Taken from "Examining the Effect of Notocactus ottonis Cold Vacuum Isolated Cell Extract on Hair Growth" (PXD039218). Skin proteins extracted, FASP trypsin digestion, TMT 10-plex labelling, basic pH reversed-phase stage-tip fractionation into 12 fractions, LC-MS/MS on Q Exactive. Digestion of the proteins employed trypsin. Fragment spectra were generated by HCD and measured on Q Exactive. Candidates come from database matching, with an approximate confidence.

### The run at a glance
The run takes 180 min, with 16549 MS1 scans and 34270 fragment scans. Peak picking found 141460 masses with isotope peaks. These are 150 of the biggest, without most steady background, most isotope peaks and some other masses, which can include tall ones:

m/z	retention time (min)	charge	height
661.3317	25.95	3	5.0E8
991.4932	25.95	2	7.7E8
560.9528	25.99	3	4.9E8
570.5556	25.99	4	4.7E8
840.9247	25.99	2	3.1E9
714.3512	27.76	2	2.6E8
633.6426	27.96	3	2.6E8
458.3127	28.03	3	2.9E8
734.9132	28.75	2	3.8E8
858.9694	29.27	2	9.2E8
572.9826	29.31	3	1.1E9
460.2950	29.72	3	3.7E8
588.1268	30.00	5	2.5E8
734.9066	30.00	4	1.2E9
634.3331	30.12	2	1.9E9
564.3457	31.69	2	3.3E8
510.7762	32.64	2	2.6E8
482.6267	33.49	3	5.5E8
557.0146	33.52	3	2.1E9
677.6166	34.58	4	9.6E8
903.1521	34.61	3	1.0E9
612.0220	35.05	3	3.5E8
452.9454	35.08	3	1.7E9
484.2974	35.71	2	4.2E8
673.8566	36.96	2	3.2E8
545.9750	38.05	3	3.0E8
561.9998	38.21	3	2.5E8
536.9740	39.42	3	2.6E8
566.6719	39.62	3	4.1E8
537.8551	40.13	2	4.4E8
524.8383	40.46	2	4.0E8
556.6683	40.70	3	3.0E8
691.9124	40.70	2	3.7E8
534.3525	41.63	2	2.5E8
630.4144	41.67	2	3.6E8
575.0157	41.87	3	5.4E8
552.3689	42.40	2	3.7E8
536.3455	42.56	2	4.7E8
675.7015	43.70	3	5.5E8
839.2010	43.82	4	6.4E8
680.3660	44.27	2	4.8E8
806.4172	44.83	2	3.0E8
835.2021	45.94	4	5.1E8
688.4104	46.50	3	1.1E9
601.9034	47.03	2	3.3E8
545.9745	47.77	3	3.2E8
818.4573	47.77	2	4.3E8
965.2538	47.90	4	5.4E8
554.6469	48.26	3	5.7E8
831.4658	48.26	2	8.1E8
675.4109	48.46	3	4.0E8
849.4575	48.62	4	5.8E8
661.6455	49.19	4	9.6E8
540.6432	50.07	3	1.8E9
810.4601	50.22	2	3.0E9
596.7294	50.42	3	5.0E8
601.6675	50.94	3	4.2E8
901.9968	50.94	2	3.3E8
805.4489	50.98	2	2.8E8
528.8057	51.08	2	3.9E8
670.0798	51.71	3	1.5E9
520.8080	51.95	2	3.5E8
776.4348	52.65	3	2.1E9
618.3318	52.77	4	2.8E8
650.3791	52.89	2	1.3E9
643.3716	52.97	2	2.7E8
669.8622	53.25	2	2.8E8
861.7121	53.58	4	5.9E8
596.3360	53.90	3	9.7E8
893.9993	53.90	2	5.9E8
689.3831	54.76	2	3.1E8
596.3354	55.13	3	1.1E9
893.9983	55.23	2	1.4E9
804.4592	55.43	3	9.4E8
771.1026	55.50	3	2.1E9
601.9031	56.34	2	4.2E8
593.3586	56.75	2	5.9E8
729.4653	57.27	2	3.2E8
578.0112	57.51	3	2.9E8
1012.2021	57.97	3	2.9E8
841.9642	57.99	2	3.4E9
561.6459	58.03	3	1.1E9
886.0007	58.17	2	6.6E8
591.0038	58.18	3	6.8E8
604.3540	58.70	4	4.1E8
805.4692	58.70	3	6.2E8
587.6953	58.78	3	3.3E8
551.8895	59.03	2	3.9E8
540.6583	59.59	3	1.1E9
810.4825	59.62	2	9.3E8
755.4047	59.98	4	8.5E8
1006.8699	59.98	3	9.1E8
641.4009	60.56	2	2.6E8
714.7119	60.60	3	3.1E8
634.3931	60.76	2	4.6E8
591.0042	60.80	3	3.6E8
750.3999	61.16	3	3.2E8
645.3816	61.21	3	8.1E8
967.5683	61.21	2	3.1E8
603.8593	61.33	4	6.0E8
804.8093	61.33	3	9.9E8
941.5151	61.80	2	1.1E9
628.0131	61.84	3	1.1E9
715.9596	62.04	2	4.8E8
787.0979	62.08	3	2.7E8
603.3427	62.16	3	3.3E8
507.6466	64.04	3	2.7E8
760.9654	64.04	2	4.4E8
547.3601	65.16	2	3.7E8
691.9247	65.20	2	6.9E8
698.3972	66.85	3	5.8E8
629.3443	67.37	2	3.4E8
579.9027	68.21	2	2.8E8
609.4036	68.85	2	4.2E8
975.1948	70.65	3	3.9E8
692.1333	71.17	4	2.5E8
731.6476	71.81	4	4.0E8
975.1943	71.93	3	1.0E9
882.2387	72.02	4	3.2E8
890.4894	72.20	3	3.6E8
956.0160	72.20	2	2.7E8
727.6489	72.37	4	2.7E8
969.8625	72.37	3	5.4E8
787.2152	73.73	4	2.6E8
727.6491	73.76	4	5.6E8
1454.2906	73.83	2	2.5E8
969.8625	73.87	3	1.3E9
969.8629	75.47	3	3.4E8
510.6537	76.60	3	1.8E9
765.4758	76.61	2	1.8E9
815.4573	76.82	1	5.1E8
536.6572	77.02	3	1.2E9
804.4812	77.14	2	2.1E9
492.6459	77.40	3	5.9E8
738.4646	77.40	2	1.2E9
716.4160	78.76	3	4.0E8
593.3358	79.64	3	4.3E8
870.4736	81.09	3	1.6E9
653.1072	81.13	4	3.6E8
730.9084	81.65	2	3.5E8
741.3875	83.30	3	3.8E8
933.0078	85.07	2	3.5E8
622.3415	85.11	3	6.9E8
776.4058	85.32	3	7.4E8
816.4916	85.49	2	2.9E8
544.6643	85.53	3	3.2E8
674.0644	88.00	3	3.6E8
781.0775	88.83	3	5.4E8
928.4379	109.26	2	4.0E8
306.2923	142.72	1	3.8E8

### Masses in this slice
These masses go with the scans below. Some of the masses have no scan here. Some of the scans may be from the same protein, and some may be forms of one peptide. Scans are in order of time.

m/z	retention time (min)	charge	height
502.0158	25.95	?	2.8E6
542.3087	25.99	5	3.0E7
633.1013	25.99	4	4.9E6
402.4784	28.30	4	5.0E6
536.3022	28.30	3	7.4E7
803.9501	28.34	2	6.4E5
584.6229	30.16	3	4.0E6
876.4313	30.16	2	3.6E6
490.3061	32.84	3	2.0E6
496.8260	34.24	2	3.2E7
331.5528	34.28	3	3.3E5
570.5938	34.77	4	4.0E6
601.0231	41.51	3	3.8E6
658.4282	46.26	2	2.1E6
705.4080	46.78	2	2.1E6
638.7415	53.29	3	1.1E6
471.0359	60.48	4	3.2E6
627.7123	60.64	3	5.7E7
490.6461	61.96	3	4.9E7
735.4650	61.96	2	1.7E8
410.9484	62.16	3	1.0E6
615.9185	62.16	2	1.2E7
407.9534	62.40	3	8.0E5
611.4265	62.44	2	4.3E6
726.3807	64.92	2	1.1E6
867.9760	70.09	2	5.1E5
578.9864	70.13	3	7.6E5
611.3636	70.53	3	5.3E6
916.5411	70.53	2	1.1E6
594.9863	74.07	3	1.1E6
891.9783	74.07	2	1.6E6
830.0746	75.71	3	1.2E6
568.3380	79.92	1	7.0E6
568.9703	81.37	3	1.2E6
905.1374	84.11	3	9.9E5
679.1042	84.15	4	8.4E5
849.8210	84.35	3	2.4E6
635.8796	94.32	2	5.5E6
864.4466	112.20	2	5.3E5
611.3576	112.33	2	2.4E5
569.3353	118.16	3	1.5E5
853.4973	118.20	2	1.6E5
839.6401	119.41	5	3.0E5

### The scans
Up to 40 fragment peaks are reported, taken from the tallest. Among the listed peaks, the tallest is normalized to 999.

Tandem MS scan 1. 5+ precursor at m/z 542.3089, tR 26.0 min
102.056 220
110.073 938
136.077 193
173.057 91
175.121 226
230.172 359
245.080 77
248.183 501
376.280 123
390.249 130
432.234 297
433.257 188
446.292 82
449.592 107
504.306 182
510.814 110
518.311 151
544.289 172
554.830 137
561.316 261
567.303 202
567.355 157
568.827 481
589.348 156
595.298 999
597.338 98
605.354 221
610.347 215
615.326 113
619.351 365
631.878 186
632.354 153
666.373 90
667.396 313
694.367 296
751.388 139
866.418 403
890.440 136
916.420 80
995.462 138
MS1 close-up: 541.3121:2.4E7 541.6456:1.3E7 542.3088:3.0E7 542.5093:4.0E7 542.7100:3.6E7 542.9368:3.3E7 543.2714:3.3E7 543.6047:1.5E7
Peak annotations: no assignments
Proposed sequence: no peptide assigned

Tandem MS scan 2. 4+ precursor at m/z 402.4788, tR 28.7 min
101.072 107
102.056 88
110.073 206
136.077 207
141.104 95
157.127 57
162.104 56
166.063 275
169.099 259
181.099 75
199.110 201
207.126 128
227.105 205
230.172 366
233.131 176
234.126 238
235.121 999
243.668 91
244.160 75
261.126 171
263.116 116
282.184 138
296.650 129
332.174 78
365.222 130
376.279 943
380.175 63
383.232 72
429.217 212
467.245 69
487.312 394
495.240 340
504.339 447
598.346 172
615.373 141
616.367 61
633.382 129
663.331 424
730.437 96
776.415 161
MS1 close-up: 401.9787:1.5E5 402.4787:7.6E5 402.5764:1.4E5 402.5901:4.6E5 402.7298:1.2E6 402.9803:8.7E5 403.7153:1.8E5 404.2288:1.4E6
Peak annotations: 376.279 [y1], 504.339 [y2], 633.382 [y3], 730.437 [y4], 235.121 [b2], 332.174 [b3], 495.240 [b4], 296.650 [b5^2], 663.331 [b6], 776.415 [b7], 487.312 [y2-NH3], 244.160 [y2-NH3^2], 615.373 [y3-H2O], 207.126 [a2], 467.245 [a4], 141.104 [internal PA-CO], 169.099 [internal PA], 181.099 [internal TP-H2O], 199.110 [internal TP], 227.105 [internal PE], 233.131 [internal PY-CO], 261.126 [internal PY], 282.184 [internal PAL], 383.232 [internal PALT], 429.217 [internal PYPA], 101.072 [Q immonium], 102.056 [E immonium], 110.073 [H immonium], 136.077 [Y immonium], 230.172 [cleaved tag]
Proposed sequence: PHPYPALTPEQK[TMT6plex] 99%
From: Fructose-bisphosphate aldolase A (Aldoa, P05064, Mus musculus)

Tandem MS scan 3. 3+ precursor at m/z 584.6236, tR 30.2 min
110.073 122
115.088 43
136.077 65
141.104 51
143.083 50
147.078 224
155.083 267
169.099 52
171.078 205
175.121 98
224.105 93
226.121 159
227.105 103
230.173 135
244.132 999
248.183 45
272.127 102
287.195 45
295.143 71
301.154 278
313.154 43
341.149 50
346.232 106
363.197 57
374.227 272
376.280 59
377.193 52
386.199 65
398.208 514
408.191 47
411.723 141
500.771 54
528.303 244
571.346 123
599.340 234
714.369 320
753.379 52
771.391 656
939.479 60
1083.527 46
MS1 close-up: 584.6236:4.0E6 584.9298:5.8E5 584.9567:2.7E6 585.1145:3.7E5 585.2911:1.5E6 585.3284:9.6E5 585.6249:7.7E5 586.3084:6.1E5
Peak annotations: 175.121 [y1], 771.391 [y6], 386.199 [y6^2], 171.078 [b1], 272.127 [b2], 753.379 [y6-H2O], 377.193 [y6-H2O^2], 143.083 [a1], 244.132 [a2], 301.154 [a3], 226.121 [internal QP], 227.105 [internal PE]
Proposed sequence: [Acetyl]-QTGAVQEQPEPWSPR 85%
From: Gametogenetin (Ggn, G5E8M4, Mus musculus)

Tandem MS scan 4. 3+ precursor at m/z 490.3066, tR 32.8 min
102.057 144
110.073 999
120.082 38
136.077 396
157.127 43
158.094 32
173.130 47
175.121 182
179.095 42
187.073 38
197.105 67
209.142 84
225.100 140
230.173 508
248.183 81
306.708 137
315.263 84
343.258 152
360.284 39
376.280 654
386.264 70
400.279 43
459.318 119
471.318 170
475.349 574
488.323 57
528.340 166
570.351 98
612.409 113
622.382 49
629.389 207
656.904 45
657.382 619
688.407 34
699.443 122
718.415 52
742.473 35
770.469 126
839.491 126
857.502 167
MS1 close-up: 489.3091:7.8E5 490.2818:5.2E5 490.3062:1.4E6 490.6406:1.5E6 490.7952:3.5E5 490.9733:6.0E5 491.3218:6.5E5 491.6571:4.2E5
Peak annotations: 376.280 [y1], 475.349 [y2], 612.409 [y3], 306.708 [y3^2], 699.443 [y4], 343.258 [b1], 471.318 [b2], 528.340 [b3], 657.382 [b4], 770.469 [b5], 857.502 [b6], 839.491 [b6-H2O], 315.263 [a1], 629.389 [a4], 742.473 [a5], 187.073 [internal GE], 197.105 [internal SH-CO], 225.100 [internal SH], 102.057 [E immonium], 110.073 [H immonium], 230.173 [cleaved tag]
Proposed sequence: [TMT6plex]-LQGEISHVK[TMT6plex] 99%
From: Keratin, type II cytoskeletal 2 epidermal (Krt2, Q3TTY5, Mus musculus) (or a close relative)

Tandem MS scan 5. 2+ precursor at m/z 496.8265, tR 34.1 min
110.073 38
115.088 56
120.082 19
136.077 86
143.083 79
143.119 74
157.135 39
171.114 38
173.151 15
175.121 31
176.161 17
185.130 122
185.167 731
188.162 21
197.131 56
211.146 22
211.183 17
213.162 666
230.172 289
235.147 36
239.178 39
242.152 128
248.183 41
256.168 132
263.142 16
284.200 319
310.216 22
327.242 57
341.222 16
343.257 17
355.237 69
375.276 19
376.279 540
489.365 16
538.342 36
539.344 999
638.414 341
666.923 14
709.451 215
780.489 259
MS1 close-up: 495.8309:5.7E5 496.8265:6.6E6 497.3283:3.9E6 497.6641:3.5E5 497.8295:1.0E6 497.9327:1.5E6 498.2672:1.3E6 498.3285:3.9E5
Peak annotations: 376.279 [y1], 539.344 [y2], 638.414 [y3], 709.451 [y4], 780.489 [y5], 213.162 [b2], 284.200 [b3], 355.237 [b4], 185.167 [a2], 327.242 [a4], 115.088 [internal AA-CO], 143.083 [internal AA], 143.119 [internal AV-CO], 157.135 [internal LA-CO], 171.114 [internal AV], 185.130 [internal LA], 235.147 [internal VY-CO], 242.152 [internal AAV], 256.168 [internal LAA], 263.142 [internal VY], 136.077 [Y immonium], 230.172 [cleaved tag]
Proposed sequence: VLAAVYK[TMT6plex] 98%
From: Fructose-bisphosphate aldolase A (Aldoa, P05064, Mus musculus) (or a close relative)

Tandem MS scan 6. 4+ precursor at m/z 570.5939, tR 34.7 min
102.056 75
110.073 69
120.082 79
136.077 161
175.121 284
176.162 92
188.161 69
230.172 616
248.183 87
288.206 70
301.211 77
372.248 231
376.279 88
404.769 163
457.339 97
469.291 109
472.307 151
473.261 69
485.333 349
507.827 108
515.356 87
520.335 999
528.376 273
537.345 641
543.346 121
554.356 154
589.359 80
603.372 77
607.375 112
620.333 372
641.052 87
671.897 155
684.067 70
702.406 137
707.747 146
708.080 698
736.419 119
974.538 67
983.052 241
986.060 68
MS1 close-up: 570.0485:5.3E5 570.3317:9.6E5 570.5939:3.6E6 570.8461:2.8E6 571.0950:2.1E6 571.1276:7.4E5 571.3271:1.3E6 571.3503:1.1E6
Peak annotations: 175.121 [y1], 404.769 [y4^2], 469.291 [y5^2], 641.052 [y12^3], 473.261 [b2], 472.307 [b4^2], 507.827 [b5^2], 543.346 [b6^2], 607.375 [b7^2], 671.897 [b8^2], 736.419 [b9^2], 515.356 [y2-NH3], 102.056 [E immonium], 136.077 [Y immonium], 230.172 [cleaved tag]
Proposed sequence: [TMT6plex]-ENLK[TMT6plex]AAQEEYIK[TMT6plex]R 99%
From: Fructose-bisphosphate aldolase A (Aldoa, P05064, Mus musculus)

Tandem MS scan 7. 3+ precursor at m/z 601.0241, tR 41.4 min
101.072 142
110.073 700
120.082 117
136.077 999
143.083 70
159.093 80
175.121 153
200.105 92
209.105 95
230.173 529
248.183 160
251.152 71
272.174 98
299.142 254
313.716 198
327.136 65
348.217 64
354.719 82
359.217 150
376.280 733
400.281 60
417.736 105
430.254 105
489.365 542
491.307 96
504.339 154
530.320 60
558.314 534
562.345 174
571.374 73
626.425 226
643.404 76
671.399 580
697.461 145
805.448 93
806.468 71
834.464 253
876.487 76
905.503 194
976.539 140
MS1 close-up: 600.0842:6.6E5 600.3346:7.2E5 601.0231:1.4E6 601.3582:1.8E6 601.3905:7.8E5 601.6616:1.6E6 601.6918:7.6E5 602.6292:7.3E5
Peak annotations: 376.280 [y1], 489.365 [y2], 626.425 [y3], 313.716 [y3^2], 697.461 [y4], 359.217 [b1], 430.254 [b2], 558.314 [b3], 671.399 [b4], 834.464 [b5], 905.503 [b6], 976.539 [b7], 530.320 [a3], 643.404 [a4], 806.468 [a5], 143.083 [internal AA], 200.105 [internal AQ], 209.105 [internal AH], 251.152 [internal HL], 101.072 [Q immonium], 110.073 [H immonium], 136.077 [Y immonium], 230.173 [cleaved tag]
Proposed sequence: [TMT6plex]-EAQLYAAQAHLK[TMT6plex] 99%
From: Nuclear autoantigenic sperm protein (Nasp, Q99MD9, Mus musculus)

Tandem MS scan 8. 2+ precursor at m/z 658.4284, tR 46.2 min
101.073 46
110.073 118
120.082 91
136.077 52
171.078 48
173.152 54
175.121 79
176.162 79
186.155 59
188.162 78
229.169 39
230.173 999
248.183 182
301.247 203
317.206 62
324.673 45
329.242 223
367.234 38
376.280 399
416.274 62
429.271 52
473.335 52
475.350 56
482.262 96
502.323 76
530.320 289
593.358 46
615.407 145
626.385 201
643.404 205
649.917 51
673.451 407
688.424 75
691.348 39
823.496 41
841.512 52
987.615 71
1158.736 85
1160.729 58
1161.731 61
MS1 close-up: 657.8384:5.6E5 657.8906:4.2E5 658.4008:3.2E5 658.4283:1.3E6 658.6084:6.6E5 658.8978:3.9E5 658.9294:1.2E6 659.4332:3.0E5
Peak annotations: 376.280 [y1], 475.350 [y2], 673.451 [y4], 987.615 [y7], 329.242 [b1], 416.274 [b2], 530.320 [b3], 643.404 [b4], 841.512 [b6], 823.496 [b6-H2O], 301.247 [a1], 502.323 [a3], 615.407 [a4], 649.917 [p-NH3^2], 230.173 [cleaved tag]
Proposed sequence: [TMT6plex]-VSNLPTVK[TMT6plex] 99%
From: Glutathione S-transferase A3 (Gsta3, P30115, Mus musculus)

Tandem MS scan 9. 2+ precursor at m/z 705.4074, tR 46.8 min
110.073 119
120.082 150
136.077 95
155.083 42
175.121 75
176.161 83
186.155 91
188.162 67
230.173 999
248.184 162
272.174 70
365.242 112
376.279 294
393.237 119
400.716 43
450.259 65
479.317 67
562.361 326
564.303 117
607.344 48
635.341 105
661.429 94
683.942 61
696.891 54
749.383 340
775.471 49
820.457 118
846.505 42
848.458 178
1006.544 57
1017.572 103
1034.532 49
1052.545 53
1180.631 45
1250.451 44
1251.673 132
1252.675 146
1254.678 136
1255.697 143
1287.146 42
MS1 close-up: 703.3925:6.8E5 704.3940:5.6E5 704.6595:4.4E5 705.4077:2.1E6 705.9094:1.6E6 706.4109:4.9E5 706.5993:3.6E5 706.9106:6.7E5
Peak annotations: 376.279 [y1], 562.361 [y2], 661.429 [y3], 775.471 [y4], 846.505 [y5], 1017.572 [y7], 393.237 [b1], 450.259 [b2], 564.303 [b3], 635.341 [b4], 749.383 [b5], 848.458 [b6], 1034.532 [b7], 365.242 [a1], 607.344 [a4], 820.457 [a6], 1006.544 [a7], 696.891 [p-NH3^2], 136.077 [Y immonium], 230.173 [cleaved tag]
Proposed sequence: [TMT6plex]-YGNANVWK[TMT6plex] 99%
From: Serine/threonine-protein phosphatase 2A catalytic subunit beta isoform (Ppp2cb, P62715, Mus musculus) (or a close relative)

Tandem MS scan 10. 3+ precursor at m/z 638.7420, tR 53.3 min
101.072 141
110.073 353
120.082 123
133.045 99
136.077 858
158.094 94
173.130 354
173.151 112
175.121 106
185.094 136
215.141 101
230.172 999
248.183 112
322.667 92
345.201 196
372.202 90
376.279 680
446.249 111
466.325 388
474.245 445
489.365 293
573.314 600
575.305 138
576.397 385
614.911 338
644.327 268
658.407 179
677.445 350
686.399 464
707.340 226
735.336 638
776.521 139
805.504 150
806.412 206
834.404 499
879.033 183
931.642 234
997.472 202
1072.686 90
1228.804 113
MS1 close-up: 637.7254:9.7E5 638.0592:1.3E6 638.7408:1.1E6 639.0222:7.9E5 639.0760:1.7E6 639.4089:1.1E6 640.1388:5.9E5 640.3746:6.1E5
Peak annotations: 376.279 [y1], 931.642 [y4], 466.325 [y4^2], 1228.804 [y7], 614.911 [y7^2], 345.201 [b1], 474.245 [b2], 573.314 [b3], 686.399 [b4], 446.249 [a2], 658.407 [a4], 230.172 [cleaved tag]
Proposed sequence: [TMT6plex]-DEVIPSLPTK[TMT6plex]K[TMT6plex] 99%
From: Mimecan (Ogn, Q62000, Mus musculus)
Looks chimeric with: [TMT6plex]-GSGSGC[Carbamidomethyl]VYLQTSLK[TMT6plex], charge 3, m/z 639.02; its peaks: 489.365 [y2], 575.305 [b5], 576.397 [y3], 677.445 [y4], 735.336 [b6], 805.504 [y5], 834.404 [b7], 997.472 [b8]

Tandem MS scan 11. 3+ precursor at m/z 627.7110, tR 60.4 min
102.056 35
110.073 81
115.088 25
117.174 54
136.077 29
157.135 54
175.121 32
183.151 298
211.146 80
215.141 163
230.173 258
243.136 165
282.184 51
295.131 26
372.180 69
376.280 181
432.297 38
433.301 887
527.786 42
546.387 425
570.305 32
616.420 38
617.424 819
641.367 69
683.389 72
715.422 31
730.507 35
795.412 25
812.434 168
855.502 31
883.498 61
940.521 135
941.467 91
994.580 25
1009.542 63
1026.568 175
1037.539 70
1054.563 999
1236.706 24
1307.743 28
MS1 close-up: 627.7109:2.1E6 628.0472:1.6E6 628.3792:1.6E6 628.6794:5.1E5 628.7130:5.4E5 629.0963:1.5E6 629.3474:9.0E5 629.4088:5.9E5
Peak annotations: 376.280 [y1], 433.301 [y2], 546.387 [y3], 617.424 [y4], 730.507 [y5], 243.136 [b2], 372.180 [b3], 641.367 [b5], 883.498 [b7], 940.521 [b8], 1054.563 [b9], 527.786 [b9^2], 1037.539 [b9-NH3], 215.141 [a2], 855.502 [a7], 1026.568 [a9], 183.151 [internal PI-CO], 211.146 [internal PI], 282.184 [internal PIA], 102.056 [E immonium], 230.173 [cleaved tag]
Proposed sequence: IEEIRLEGNPIALGK[TMT6plex] 99%
From: Mimecan (Ogn, Q62000, Mus musculus)

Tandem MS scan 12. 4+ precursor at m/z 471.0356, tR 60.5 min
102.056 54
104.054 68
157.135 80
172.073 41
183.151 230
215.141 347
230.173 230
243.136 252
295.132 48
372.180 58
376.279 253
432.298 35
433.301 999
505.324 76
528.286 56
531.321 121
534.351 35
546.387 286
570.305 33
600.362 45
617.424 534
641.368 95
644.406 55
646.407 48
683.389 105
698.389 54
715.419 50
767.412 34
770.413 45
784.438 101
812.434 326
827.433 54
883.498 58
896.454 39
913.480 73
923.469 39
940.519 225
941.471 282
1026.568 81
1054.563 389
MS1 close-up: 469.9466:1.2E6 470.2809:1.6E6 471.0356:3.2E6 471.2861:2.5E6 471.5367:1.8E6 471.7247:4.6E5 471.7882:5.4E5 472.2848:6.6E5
The same neutral mass as scan 11, in a different charge state and at about the same time. The peaks in common include scan 11's b5, b7, b8, b9, y1, y2, y3 and y4.
Peak annotations: 376.279 [y1], 433.301 [y2], 546.387 [y3], 617.424 [y4], 243.136 [b2], 372.180 [b3], 641.368 [b5], 883.498 [b7], 940.519 [b8], 1054.563 [b9], 215.141 [a2], 1026.568 [a9], 172.073 [internal GN], 528.286 [internal EEIR], 102.056 [E immonium], 230.173 [cleaved tag]
Proposed sequence: IEEIRLEGNPIALGK[TMT6plex] 99%
From: Mimecan (Ogn, Q62000, Mus musculus)

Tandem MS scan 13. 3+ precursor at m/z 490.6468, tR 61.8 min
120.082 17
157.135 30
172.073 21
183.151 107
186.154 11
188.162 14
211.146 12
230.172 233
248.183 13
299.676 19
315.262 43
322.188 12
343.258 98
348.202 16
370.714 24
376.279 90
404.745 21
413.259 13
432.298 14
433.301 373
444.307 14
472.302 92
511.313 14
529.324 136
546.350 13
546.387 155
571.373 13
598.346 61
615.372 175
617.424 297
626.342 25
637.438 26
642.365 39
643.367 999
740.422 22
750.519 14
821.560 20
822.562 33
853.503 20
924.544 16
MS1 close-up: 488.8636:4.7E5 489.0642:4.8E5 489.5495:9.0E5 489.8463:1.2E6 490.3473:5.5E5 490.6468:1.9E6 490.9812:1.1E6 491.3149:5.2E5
Against scan 11, the neutral mass is about 411.19 Da lighter. Recurring here: that scan's y1, y2, y3 and y4. Moved by the same mass: scan 11's b7 to 472.302 (b2 here), b8 to 529.324 (b3 here), b9 to 643.367 (b4 here).
Peak annotations: 376.279 [y1], 433.301 [y2], 546.387 [y3], 617.424 [y4], 343.258 [b1], 472.302 [b2], 529.324 [b3], 643.367 [b4], 740.422 [b5], 853.503 [b6], 924.544 [b7], 511.313 [b3-H2O], 626.342 [b4-NH3], 315.262 [a1], 444.307 [a2], 615.372 [a4], 172.073 [internal GN], 183.151 [internal PI-CO], 211.146 [internal PI], 230.172 [cleaved tag]
Proposed sequence: [TMT6plex]-LEGNPIALGK[TMT6plex] 99%
From: Mimecan (Ogn, Q62000, Mus musculus)

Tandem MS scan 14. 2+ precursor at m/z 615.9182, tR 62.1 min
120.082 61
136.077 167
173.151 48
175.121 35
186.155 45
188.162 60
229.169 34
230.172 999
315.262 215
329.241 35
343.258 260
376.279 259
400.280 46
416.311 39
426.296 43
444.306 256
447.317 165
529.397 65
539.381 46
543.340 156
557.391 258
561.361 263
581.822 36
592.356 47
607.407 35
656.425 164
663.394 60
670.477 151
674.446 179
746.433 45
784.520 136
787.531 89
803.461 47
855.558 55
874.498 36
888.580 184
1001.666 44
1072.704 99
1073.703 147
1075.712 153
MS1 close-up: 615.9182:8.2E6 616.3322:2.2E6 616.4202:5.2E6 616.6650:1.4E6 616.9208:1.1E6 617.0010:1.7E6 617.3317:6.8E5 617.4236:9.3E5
Peak annotations: 376.279 [y1], 447.317 [y2], 561.361 [y3], 674.446 [y4], 787.531 [y5], 888.580 [y6], 343.258 [b1], 444.306 [b2], 557.391 [b3], 670.477 [b4], 784.520 [b5], 855.558 [b6], 426.296 [b2-H2O], 539.381 [b3-H2O], 315.262 [a1], 416.311 [a2], 529.397 [a3], 607.407 [p-NH3^2], 230.172 [cleaved tag]
Proposed sequence: [TMT6plex]-LTLLNAK[TMT6plex] 99%
From: Mimecan (Ogn, Q62000, Mus musculus)
Looks chimeric with: [TMT6plex]-VVDLM[Oxidation]AYM[Oxidation]ASK[TMT6plex]E, charge 3, m/z 616.33; its peaks: 543.340 [b3], 592.356 [y3], 656.425 [b4], 663.394 [y4], 803.461 [b5], 874.498 [b6]

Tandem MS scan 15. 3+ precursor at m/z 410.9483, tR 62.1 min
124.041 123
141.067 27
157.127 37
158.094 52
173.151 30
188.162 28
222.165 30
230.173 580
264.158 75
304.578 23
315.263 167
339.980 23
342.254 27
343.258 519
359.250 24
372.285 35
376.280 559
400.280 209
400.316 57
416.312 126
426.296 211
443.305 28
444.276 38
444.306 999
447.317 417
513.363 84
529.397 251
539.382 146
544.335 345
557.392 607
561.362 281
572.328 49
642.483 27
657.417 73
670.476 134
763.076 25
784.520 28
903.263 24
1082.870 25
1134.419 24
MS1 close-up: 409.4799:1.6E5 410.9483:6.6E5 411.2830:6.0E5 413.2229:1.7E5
Same neutral mass as scan 14, at another charge and at about the same time. Shared peaks include scan 14's b1, b2, b3, b4, b5, y1, y2 and y3.
Peak annotations: 376.280 [y1], 447.317 [y2], 561.362 [y3], 343.258 [b1], 444.306 [b2], 557.392 [b3], 670.476 [b4], 784.520 [b5], 359.250 [y1-NH3], 544.335 [y3-NH3], 657.417 [y4-NH3], 426.296 [b2-H2O], 539.382 [b3-H2O], 315.263 [a1], 416.312 [a2], 529.397 [a3], 642.483 [a4], 230.173 [cleaved tag]
Proposed sequence: [TMT6plex]-LTLLNAK[TMT6plex] 99%
From: Mimecan (Ogn, Q62000, Mus musculus)

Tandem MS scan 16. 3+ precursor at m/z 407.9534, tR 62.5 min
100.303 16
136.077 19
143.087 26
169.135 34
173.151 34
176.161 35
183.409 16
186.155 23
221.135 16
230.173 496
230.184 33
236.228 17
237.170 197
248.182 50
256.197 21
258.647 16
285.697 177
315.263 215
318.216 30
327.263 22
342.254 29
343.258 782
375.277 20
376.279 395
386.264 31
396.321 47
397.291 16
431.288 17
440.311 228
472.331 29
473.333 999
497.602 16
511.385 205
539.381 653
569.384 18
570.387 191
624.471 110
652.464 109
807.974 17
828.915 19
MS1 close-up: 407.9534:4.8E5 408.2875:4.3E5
Peak annotations: 376.279 [y1], 473.333 [y2], 237.170 [y2^2], 570.387 [y3], 285.697 [y3^2], 343.258 [b1], 440.311 [b2], 539.381 [b3], 652.464 [b4], 315.263 [a1], 511.385 [a3], 624.471 [a4], 230.173 [cleaved tag]
Proposed sequence: [TMT6plex]-LPVLPPK[TMT6plex] 99%
From: Mimecan (Ogn, Q62000, Mus musculus)

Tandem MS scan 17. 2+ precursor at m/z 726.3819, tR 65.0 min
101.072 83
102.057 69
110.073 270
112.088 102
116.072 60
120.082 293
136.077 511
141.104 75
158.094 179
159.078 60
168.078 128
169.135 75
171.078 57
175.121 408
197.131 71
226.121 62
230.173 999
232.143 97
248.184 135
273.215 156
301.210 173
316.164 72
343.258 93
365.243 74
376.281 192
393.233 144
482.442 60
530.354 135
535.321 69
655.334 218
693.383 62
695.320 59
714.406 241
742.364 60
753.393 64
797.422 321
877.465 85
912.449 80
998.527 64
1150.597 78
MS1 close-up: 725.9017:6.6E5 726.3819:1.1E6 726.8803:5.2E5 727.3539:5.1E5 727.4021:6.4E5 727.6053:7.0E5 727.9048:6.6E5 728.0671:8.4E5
Peak annotations: no assignments
Proposed sequence: no peptide assigned

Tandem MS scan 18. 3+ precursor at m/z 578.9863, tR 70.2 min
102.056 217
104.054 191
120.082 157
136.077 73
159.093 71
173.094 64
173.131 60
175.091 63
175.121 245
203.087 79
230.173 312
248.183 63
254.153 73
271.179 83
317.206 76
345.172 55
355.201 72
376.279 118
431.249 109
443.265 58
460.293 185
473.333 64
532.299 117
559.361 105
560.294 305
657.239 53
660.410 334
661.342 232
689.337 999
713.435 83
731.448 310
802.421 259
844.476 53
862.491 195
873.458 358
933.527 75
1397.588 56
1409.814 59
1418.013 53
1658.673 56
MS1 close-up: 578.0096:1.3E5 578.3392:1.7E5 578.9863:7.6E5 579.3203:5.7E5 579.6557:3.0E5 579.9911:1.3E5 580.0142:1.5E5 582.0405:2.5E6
Peak annotations: 175.121 [y1], 460.293 [y4], 559.361 [y5], 660.410 [y6], 731.448 [y7], 862.491 [y8], 933.527 [y9], 317.206 [b1], 431.249 [b2], 560.294 [b3], 689.337 [b4], 802.421 [b5], 873.458 [b6], 271.179 [y2-NH3], 443.265 [y4-NH3], 713.435 [y7-H2O], 844.476 [y8-H2O], 532.299 [a3], 661.342 [a4], 173.094 [internal AT], 175.091 [internal AM-CO], 203.087 [internal AM], 102.056 [E immonium], 104.054 [M immonium], 230.173 [cleaved tag]
Proposed sequence: [TMT6plex]-SNEEIAMATVTALR 99%
From: Fructose-bisphosphate aldolase A (Aldoa, P05064, Mus musculus)

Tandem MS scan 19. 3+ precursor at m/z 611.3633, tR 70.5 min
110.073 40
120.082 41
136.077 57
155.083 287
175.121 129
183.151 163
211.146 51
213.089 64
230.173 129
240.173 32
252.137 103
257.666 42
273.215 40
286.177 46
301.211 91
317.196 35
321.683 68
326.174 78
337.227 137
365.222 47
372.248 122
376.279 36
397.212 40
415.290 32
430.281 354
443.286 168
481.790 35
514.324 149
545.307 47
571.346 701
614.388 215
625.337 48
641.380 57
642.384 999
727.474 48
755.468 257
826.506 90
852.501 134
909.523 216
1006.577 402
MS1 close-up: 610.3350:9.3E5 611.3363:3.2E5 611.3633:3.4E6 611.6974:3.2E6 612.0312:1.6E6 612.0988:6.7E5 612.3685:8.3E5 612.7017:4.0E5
Peak annotations: 175.121 [y1], 317.196 [y3], 430.281 [y4], 545.307 [y5], 321.683 [y6^2], 852.501 [y8], 909.523 [y9], 1006.577 [y10], 301.211 [b1], 372.248 [b2], 443.286 [b3], 514.324 [b4], 571.346 [b5], 642.384 [b6], 755.468 [b7], 826.506 [b8], 625.337 [y6-NH3], 273.215 [a1], 415.290 [a3], 614.388 [a6], 727.474 [a7], 155.083 [internal PG], 183.151 [internal PL-CO], 211.146 [internal PL], 213.089 [internal PD], 252.137 [internal PGP], 326.174 [internal LPD], 365.222 [internal PGPL], 397.212 [internal PDLA], 230.173 [cleaved tag]
Proposed sequence: [TMT6plex]-AAAAGALAPGPLPDLAAR 99%
From: UDP-N-acetylhexosamine pyrophosphorylase-like protein 1 (Uap1l1, Q3TW96, Mus musculus)

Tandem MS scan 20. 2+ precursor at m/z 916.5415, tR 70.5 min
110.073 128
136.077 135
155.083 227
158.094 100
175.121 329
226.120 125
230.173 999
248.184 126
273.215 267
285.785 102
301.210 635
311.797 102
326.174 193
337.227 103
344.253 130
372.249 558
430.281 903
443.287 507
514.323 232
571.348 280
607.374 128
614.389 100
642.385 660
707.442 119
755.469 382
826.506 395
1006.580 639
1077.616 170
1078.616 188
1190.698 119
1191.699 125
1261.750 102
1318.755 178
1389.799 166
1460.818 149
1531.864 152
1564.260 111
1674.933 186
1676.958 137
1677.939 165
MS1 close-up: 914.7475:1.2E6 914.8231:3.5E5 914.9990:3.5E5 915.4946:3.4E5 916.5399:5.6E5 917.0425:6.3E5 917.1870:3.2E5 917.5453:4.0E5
Same neutral mass as scan 19, at another charge and at about the same time. Recurring here: scan 19's b4, b5, b6, b7, b8, y1, y4 and y10.
Peak annotations: 175.121 [y1], 430.281 [y4], 1006.580 [y10], 1261.750 [y13], 1318.755 [y14], 1389.799 [y15], 1531.864 [y17], 301.210 [b1], 372.249 [b2], 443.287 [b3], 514.323 [b4], 571.348 [b5], 642.385 [b6], 755.469 [b7], 826.506 [b8], 158.094 [y1-NH3], 273.215 [a1], 344.253 [a2], 614.389 [a6], 155.083 [internal PG], 226.120 [internal APG], 326.174 [internal LPD], 230.173 [cleaved tag]
Proposed sequence: [TMT6plex]-AAAAGALAPGPLPDLAAR 99%
From: UDP-N-acetylhexosamine pyrophosphorylase-like protein 1 (Uap1l1, Q3TW96, Mus musculus)

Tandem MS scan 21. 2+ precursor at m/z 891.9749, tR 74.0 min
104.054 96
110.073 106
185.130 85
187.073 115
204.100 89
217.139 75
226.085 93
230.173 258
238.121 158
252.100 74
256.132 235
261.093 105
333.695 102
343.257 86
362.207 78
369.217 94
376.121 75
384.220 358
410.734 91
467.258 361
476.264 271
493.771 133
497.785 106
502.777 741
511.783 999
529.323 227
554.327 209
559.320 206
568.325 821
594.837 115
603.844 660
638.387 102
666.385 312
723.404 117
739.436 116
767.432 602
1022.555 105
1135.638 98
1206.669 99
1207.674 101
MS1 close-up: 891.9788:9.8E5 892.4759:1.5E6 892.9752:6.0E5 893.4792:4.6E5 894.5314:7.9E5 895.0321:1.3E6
Peak annotations: 204.100 [y2], 343.257 [b1], 529.323 [b3], 666.385 [b4], 767.432 [b5], 476.264 [b7^2], 1022.555 [b8], 511.783 [b8^2], 1135.638 [b9], 568.325 [b9^2], 1206.669 [b10], 603.844 [b10^2], 187.073 [y2-NH3], 467.258 [b7-H2O^2], 502.777 [b8-H2O^2], 559.320 [b9-H2O^2], 594.837 [b10-H2O^2], 638.387 [a4], 739.436 [a5], 185.130 [internal AL], 238.121 [internal PSA-H2O], 256.132 [internal PSA], 261.093 [internal ME], 369.217 [internal PSAL], 104.054 [M immonium], 110.073 [H immonium], 230.173 [cleaved tag], 1207.674 [b10 iso1]
Proposed sequence: [TMT6plex]-IGEHTPSALAIMENA 99%
From: Fructose-bisphosphate aldolase A (Aldoa, P05064, Mus musculus)

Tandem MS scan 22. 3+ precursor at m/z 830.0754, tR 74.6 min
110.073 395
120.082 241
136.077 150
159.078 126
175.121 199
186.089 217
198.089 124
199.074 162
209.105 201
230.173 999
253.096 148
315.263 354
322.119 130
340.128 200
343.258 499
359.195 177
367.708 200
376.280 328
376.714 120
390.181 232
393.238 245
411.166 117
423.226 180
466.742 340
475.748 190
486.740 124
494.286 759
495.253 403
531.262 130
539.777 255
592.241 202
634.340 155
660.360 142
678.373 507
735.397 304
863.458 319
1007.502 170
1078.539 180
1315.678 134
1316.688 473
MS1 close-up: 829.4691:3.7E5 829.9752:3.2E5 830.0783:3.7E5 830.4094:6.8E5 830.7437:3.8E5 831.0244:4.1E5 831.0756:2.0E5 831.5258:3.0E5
Peak annotations: 390.181 [y3], 592.241 [y5], 393.238 [b1], 494.286 [b2], 678.373 [b4], 735.397 [b5], 863.458 [b6], 1007.502 [b8], 1078.539 [b9], 660.360 [b4-H2O], 322.119 [internal SN[Deamidated]H-H2O], 340.128 [internal SN[Deamidated]H], 411.166 [internal SN[Deamidated]HA], 110.073 [H immonium], 120.082 [F immonium], 136.077 [Y immonium], 230.173 [cleaved tag]
Proposed sequence: [TMT6plex]-YTPSGQSGAAASESLFISN[Deamidated]HAY 90%
From: Fructose-bisphosphate aldolase A (Aldoa, P05064, Mus musculus)

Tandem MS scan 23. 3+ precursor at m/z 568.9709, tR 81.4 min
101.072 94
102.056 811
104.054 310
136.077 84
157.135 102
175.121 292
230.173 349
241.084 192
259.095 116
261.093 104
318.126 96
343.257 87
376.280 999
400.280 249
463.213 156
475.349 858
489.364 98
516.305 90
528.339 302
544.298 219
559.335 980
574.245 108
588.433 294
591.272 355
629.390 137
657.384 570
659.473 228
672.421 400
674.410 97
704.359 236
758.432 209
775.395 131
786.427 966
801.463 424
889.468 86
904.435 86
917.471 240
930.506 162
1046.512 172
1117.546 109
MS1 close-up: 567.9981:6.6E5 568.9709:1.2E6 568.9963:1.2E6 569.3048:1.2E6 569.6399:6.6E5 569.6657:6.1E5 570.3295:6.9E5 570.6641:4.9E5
Peak annotations: 175.121 [y1], 463.213 [y3], 591.272 [y4], 704.359 [y5], 775.395 [y6], 904.435 [y7], 343.257 [b1], 559.335 [b3], 672.421 [b4], 801.463 [b5], 930.506 [b6], 318.126 [y2-NH3], 574.245 [y4-NH3], 101.072 [Q immonium], 102.056 [E immonium], 230.173 [cleaved tag]
Proposed sequence: [TMT6plex]-LTDLEEALQQC[Carbamidomethyl]R 99%
From: Keratin, type II cytoskeletal 2 epidermal (Krt2, Q3TTY5, Mus musculus) (or a close relative)

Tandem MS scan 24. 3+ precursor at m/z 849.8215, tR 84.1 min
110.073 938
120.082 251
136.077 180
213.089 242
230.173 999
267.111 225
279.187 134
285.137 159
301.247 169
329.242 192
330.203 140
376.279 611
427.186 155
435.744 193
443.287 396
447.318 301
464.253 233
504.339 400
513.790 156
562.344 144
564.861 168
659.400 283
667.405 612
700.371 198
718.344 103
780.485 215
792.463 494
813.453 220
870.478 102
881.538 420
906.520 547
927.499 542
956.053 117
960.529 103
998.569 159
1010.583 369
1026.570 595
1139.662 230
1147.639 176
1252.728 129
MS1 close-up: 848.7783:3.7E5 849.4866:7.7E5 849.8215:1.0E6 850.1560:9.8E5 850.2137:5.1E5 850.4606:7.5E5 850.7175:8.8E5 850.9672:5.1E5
Peak annotations: 376.279 [y1], 504.339 [y2], 667.405 [y3], 780.485 [y4], 881.538 [y5], 1010.583 [y6], 1147.639 [y7], 329.242 [b1], 443.287 [b2], 700.371 [b4], 813.453 [b5], 870.478 [b6], 927.499 [b7], 1026.570 [b8], 1139.662 [b9], 1252.728 [b10], 301.247 [a1], 998.569 [a8], 267.111 [internal HE], 285.137 [internal FH], 110.073 [H immonium], 120.082 [F immonium], 136.077 [Y immonium], 230.173 [cleaved tag]
Proposed sequence: [TMT6plex]-VNPC[Carbamidomethyl]IGGVILFHETLYQK[TMT6plex] as its M+1 isotope 90%
From: Fructose-bisphosphate aldolase A (Aldoa, P05064, Mus musculus)

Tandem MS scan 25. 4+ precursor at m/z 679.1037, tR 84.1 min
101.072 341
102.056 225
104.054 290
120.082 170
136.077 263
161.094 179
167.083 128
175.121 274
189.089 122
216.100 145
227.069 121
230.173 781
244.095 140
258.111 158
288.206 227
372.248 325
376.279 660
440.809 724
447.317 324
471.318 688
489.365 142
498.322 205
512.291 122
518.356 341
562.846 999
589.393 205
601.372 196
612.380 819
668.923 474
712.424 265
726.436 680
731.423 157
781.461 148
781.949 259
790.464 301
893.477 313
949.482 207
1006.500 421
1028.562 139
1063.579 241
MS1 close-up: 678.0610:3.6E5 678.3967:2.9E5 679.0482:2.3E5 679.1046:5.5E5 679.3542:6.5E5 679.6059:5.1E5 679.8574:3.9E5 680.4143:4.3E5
Peak annotations: 376.279 [y1], 440.809 [y3^2], 498.322 [y4^2], 562.846 [y5^2], 612.380 [y6^2], 668.923 [y7^2], 726.436 [y8^2], 790.464 [y9^2], 189.089 [b2], 781.461 [y9-H2O^2], 781.949 [y9-NH3^2], 161.094 [a2], 216.100 [internal SQ], 244.095 [internal QD], 258.111 [internal QE], 101.072 [Q immonium], 102.056 [E immonium], 104.054 [M immonium], 120.082 [F immonium], 230.173 [cleaved tag]
Proposed sequence: TSQESELNNMQDLVEDFK[TMT6plex]K[TMT6plex] 99%
From: Keratin, type II cytoskeletal 2 epidermal (Krt2, Q3TTY5, Mus musculus) (or a close relative)

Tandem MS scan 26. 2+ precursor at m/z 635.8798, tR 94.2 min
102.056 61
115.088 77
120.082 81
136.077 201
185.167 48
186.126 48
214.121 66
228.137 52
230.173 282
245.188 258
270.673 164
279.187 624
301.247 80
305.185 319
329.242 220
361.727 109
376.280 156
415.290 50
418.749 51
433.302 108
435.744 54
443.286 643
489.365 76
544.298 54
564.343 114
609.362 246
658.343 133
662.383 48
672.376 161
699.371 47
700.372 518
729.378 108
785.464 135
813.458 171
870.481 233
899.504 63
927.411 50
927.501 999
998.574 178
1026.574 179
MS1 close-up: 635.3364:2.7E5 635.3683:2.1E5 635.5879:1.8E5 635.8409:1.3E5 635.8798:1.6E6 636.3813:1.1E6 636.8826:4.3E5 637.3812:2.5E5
Peak annotations: 245.188 [y2], 329.242 [b1], 443.286 [b2], 700.372 [b4], 813.458 [b5], 870.481 [b6], 927.501 [b7], 1026.574 [b8], 301.247 [a1], 415.290 [a2], 672.376 [a4], 785.464 [a5], 899.504 [a7], 998.574 [a8], 214.121 [internal GGV], 228.137 [internal IGG], 230.173 [cleaved tag]
Proposed sequence: [TMT6plex]-VNPC[Carbamidomethyl]IGGVIL 99%
From: Fructose-bisphosphate aldolase A (Aldoa, P05064, Mus musculus)

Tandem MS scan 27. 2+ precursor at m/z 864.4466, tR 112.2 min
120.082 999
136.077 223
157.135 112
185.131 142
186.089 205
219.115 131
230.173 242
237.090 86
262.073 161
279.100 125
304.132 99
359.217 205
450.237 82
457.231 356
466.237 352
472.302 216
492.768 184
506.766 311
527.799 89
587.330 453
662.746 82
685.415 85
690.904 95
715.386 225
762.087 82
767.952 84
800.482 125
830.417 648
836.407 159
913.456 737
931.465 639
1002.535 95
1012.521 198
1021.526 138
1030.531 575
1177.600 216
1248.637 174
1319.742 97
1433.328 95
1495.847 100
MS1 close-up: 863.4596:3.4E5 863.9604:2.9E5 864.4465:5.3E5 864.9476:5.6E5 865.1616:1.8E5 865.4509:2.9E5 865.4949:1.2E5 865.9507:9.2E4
Peak annotations: no assignments
Proposed sequence: no confident match

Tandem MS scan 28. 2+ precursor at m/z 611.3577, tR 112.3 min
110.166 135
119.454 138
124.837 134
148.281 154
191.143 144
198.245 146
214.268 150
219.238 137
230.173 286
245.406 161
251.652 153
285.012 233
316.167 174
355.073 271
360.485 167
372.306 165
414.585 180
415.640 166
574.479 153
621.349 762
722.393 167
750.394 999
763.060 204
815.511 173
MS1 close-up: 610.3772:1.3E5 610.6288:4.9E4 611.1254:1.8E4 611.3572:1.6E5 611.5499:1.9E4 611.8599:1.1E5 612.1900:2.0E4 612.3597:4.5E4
Peak annotations: 621.349 [b3], 750.394 [b4], 722.393 [a4], 230.173 [cleaved tag]
Proposed sequence: [TMT6plex]-YLDEINLL 70%
From: Guanine nucleotide-binding protein subunit alpha-15 (Gna15, P30678, Mus musculus), if the peptide is right

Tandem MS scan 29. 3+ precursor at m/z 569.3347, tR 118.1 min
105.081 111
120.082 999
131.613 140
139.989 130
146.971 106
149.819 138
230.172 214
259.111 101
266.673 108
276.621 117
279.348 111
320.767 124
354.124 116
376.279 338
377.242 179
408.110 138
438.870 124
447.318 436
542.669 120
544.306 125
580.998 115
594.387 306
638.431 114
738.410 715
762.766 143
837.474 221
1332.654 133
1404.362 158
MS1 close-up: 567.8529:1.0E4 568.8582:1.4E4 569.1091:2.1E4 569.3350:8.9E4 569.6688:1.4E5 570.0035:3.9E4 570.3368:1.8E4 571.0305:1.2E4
Peak annotations: 376.279 [y1], 447.318 [y2], 594.387 [y3], 377.242 [b1], 738.410 [b4], 837.474 [b5], 120.082 [F immonium], 230.172 [cleaved tag]
Proposed sequence: [TMT6plex]-FVFDVFQFAK[TMT6plex] 99%
From: UDP-N-acetylhexosamine pyrophosphorylase-like protein 1 (Uap1l1, Q3TW96, Mus musculus)

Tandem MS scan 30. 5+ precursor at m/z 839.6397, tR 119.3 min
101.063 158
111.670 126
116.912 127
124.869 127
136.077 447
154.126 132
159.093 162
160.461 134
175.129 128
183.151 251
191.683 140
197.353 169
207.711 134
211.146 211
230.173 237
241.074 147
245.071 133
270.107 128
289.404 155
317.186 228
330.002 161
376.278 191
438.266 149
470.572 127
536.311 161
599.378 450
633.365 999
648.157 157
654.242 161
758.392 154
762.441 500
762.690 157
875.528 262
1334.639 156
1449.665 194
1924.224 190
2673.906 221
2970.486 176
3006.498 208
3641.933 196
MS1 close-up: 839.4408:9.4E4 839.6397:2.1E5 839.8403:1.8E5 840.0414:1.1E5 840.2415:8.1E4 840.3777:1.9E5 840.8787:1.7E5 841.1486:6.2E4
Peak annotations: 376.278 [y1], 536.311 [y2], 633.365 [y3], 317.186 [y3^2], 599.378 [b4], 762.441 [b5], 875.528 [b6], 183.151 [internal PI-CO], 211.146 [internal PI], 136.077 [Y immonium], 159.093 [W immonium], 230.173 [cleaved tag]
Proposed sequence: [TMT6plex]-GALQYLVPILTQTLTK[TMT6plex]QDENDDDDDWNPC[Carbamidomethyl]K[TMT6plex] as its M+1 isotope 40% or [TMT6plex]-GALQYLVPILTQTLTK[TMT6plex]QDENDDDDDWN[Deamidated]PC[Carbamidomethyl]K[TMT6plex] 10% or [TMT6plex]-GALQYLVPILTQTLTK[TMT6plex]QDEN[Deamidated]DDDDDWNPC[Carbamidomethyl]K[TMT6plex] 10%
A deamidated peptide is hard to tell from a heavier isotope of the unmodified one.
From: Importin subunit beta-1 (Kpnb1, P70168, Mus musculus), if the peptide is right

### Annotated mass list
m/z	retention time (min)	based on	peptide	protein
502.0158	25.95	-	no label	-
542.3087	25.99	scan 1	no label	-
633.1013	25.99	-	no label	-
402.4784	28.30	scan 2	PHPYPALTPEQK[TMT6plex]	Aldoa
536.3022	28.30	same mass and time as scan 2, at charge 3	PHPYPALTPEQK[TMT6plex]	Aldoa
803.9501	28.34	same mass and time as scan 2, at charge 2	PHPYPALTPEQK[TMT6plex]	Aldoa
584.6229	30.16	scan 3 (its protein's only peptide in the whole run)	[Acetyl]-QTGAVQEQPEPWSPR	Ggn (rests on one peptide)
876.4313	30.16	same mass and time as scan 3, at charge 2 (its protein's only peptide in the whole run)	[Acetyl]-QTGAVQEQPEPWSPR	Ggn (rests on one peptide)
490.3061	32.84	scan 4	[TMT6plex]-LQGEISHVK[TMT6plex]	Krt2 (or a close relative)
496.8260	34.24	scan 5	VLAAVYK[TMT6plex]	Aldoa (or a close relative)
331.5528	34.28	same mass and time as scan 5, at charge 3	VLAAVYK[TMT6plex]	Aldoa (or a close relative)
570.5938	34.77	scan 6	[TMT6plex]-ENLK[TMT6plex]AAQEEYIK[TMT6plex]R	Aldoa
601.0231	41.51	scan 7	[TMT6plex]-EAQLYAAQAHLK[TMT6plex]	Nasp
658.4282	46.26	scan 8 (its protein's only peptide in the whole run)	[TMT6plex]-VSNLPTVK[TMT6plex]	Gsta3 (rests on one peptide)
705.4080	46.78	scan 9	[TMT6plex]-YGNANVWK[TMT6plex]	Ppp2cb (or a close relative)
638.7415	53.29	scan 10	[TMT6plex]-DEVIPSLPTK[TMT6plex]K[TMT6plex]	Ogn
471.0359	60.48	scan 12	IEEIRLEGNPIALGK[TMT6plex]	Ogn
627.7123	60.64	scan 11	IEEIRLEGNPIALGK[TMT6plex]	Ogn
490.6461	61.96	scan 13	[TMT6plex]-LEGNPIALGK[TMT6plex]	Ogn
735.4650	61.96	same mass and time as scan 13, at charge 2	[TMT6plex]-LEGNPIALGK[TMT6plex]	Ogn
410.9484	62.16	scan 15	[TMT6plex]-LTLLNAK[TMT6plex]	Ogn
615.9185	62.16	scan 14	[TMT6plex]-LTLLNAK[TMT6plex]	Ogn
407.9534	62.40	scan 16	[TMT6plex]-LPVLPPK[TMT6plex]	Ogn
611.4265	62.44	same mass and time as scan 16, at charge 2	[TMT6plex]-LPVLPPK[TMT6plex]	Ogn
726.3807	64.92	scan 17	no label	-
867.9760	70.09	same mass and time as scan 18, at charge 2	[TMT6plex]-SNEEIAMATVTALR	Aldoa
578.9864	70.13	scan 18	[TMT6plex]-SNEEIAMATVTALR	Aldoa
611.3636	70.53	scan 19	[TMT6plex]-AAAAGALAPGPLPDLAAR	Uap1l1
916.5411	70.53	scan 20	[TMT6plex]-AAAAGALAPGPLPDLAAR	Uap1l1
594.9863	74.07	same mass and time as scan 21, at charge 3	[TMT6plex]-IGEHTPSALAIMENA	Aldoa
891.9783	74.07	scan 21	[TMT6plex]-IGEHTPSALAIMENA	Aldoa
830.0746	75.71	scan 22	[TMT6plex]-YTPSGQSGAAASESLFISN[Deamidated]HAY	Aldoa
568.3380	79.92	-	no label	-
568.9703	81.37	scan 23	[TMT6plex]-LTDLEEALQQC[Carbamidomethyl]R	Krt2 (or a close relative)
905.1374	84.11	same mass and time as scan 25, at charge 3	TSQESELNNMQDLVEDFK[TMT6plex]K[TMT6plex]	Krt2 (or a close relative)
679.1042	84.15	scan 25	TSQESELNNMQDLVEDFK[TMT6plex]K[TMT6plex]	Krt2 (or a close relative)
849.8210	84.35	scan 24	[TMT6plex]-VNPC[Carbamidomethyl]IGGVILFHETLYQK[TMT6plex] as its M+1 isotope	Aldoa
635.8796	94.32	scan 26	[TMT6plex]-VNPC[Carbamidomethyl]IGGVIL	Aldoa
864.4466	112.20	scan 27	no label	-
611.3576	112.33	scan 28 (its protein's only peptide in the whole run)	[TMT6plex]-YLDEINLL (uncertain)	Gna15, if the peptide is right (rests on one peptide)
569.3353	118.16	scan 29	[TMT6plex]-FVFDVFQFAK[TMT6plex]	Uap1l1
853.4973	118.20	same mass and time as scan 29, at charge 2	[TMT6plex]-FVFDVFQFAK[TMT6plex]	Uap1l1
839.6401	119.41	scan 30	[TMT6plex]-GALQYLVPILTQTLTK[TMT6plex]QDENDDDDDWNPC[Carbamidomethyl]K[TMT6plex] as its M+1 isotope (only a guess)	Kpnb1, if the peptide is right

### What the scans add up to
- Scans 2, 5, 6, 18, 21, 22, 24 and 26: 8 peptides of Fructose-bisphosphate aldolase A (Aldoa, P05064, Mus musculus). These scans cover residues 2-13, 70-87, 154-168, 209-215, 245-258, 319-331 and 343-364 of its 364 residues. 1 of the peptides could also come from a close relative.
- Scans 4, 23 and 25: 3 peptides of Keratin, type II cytoskeletal 2 epidermal (Krt2, Q3TTY5, Mus musculus). These scans cover residues 269-287, 427-435 and 463-474 of its 707 residues.
- Scans 10, 11, 12, 13, 14, 15 and 16: 5 peptides of Mimecan (Ogn, Q62000, Mus musculus). These scans cover residues 76-86, 182-195 and 267-281 of its 298 residues.
- Scans 19, 20 and 29: 2 peptides of UDP-N-acetylhexosamine pyrophosphorylase-like protein 1 (Uap1l1, Q3TW96, Mus musculus). These scans cover residues 53-70 and 384-393 of its 507 residues.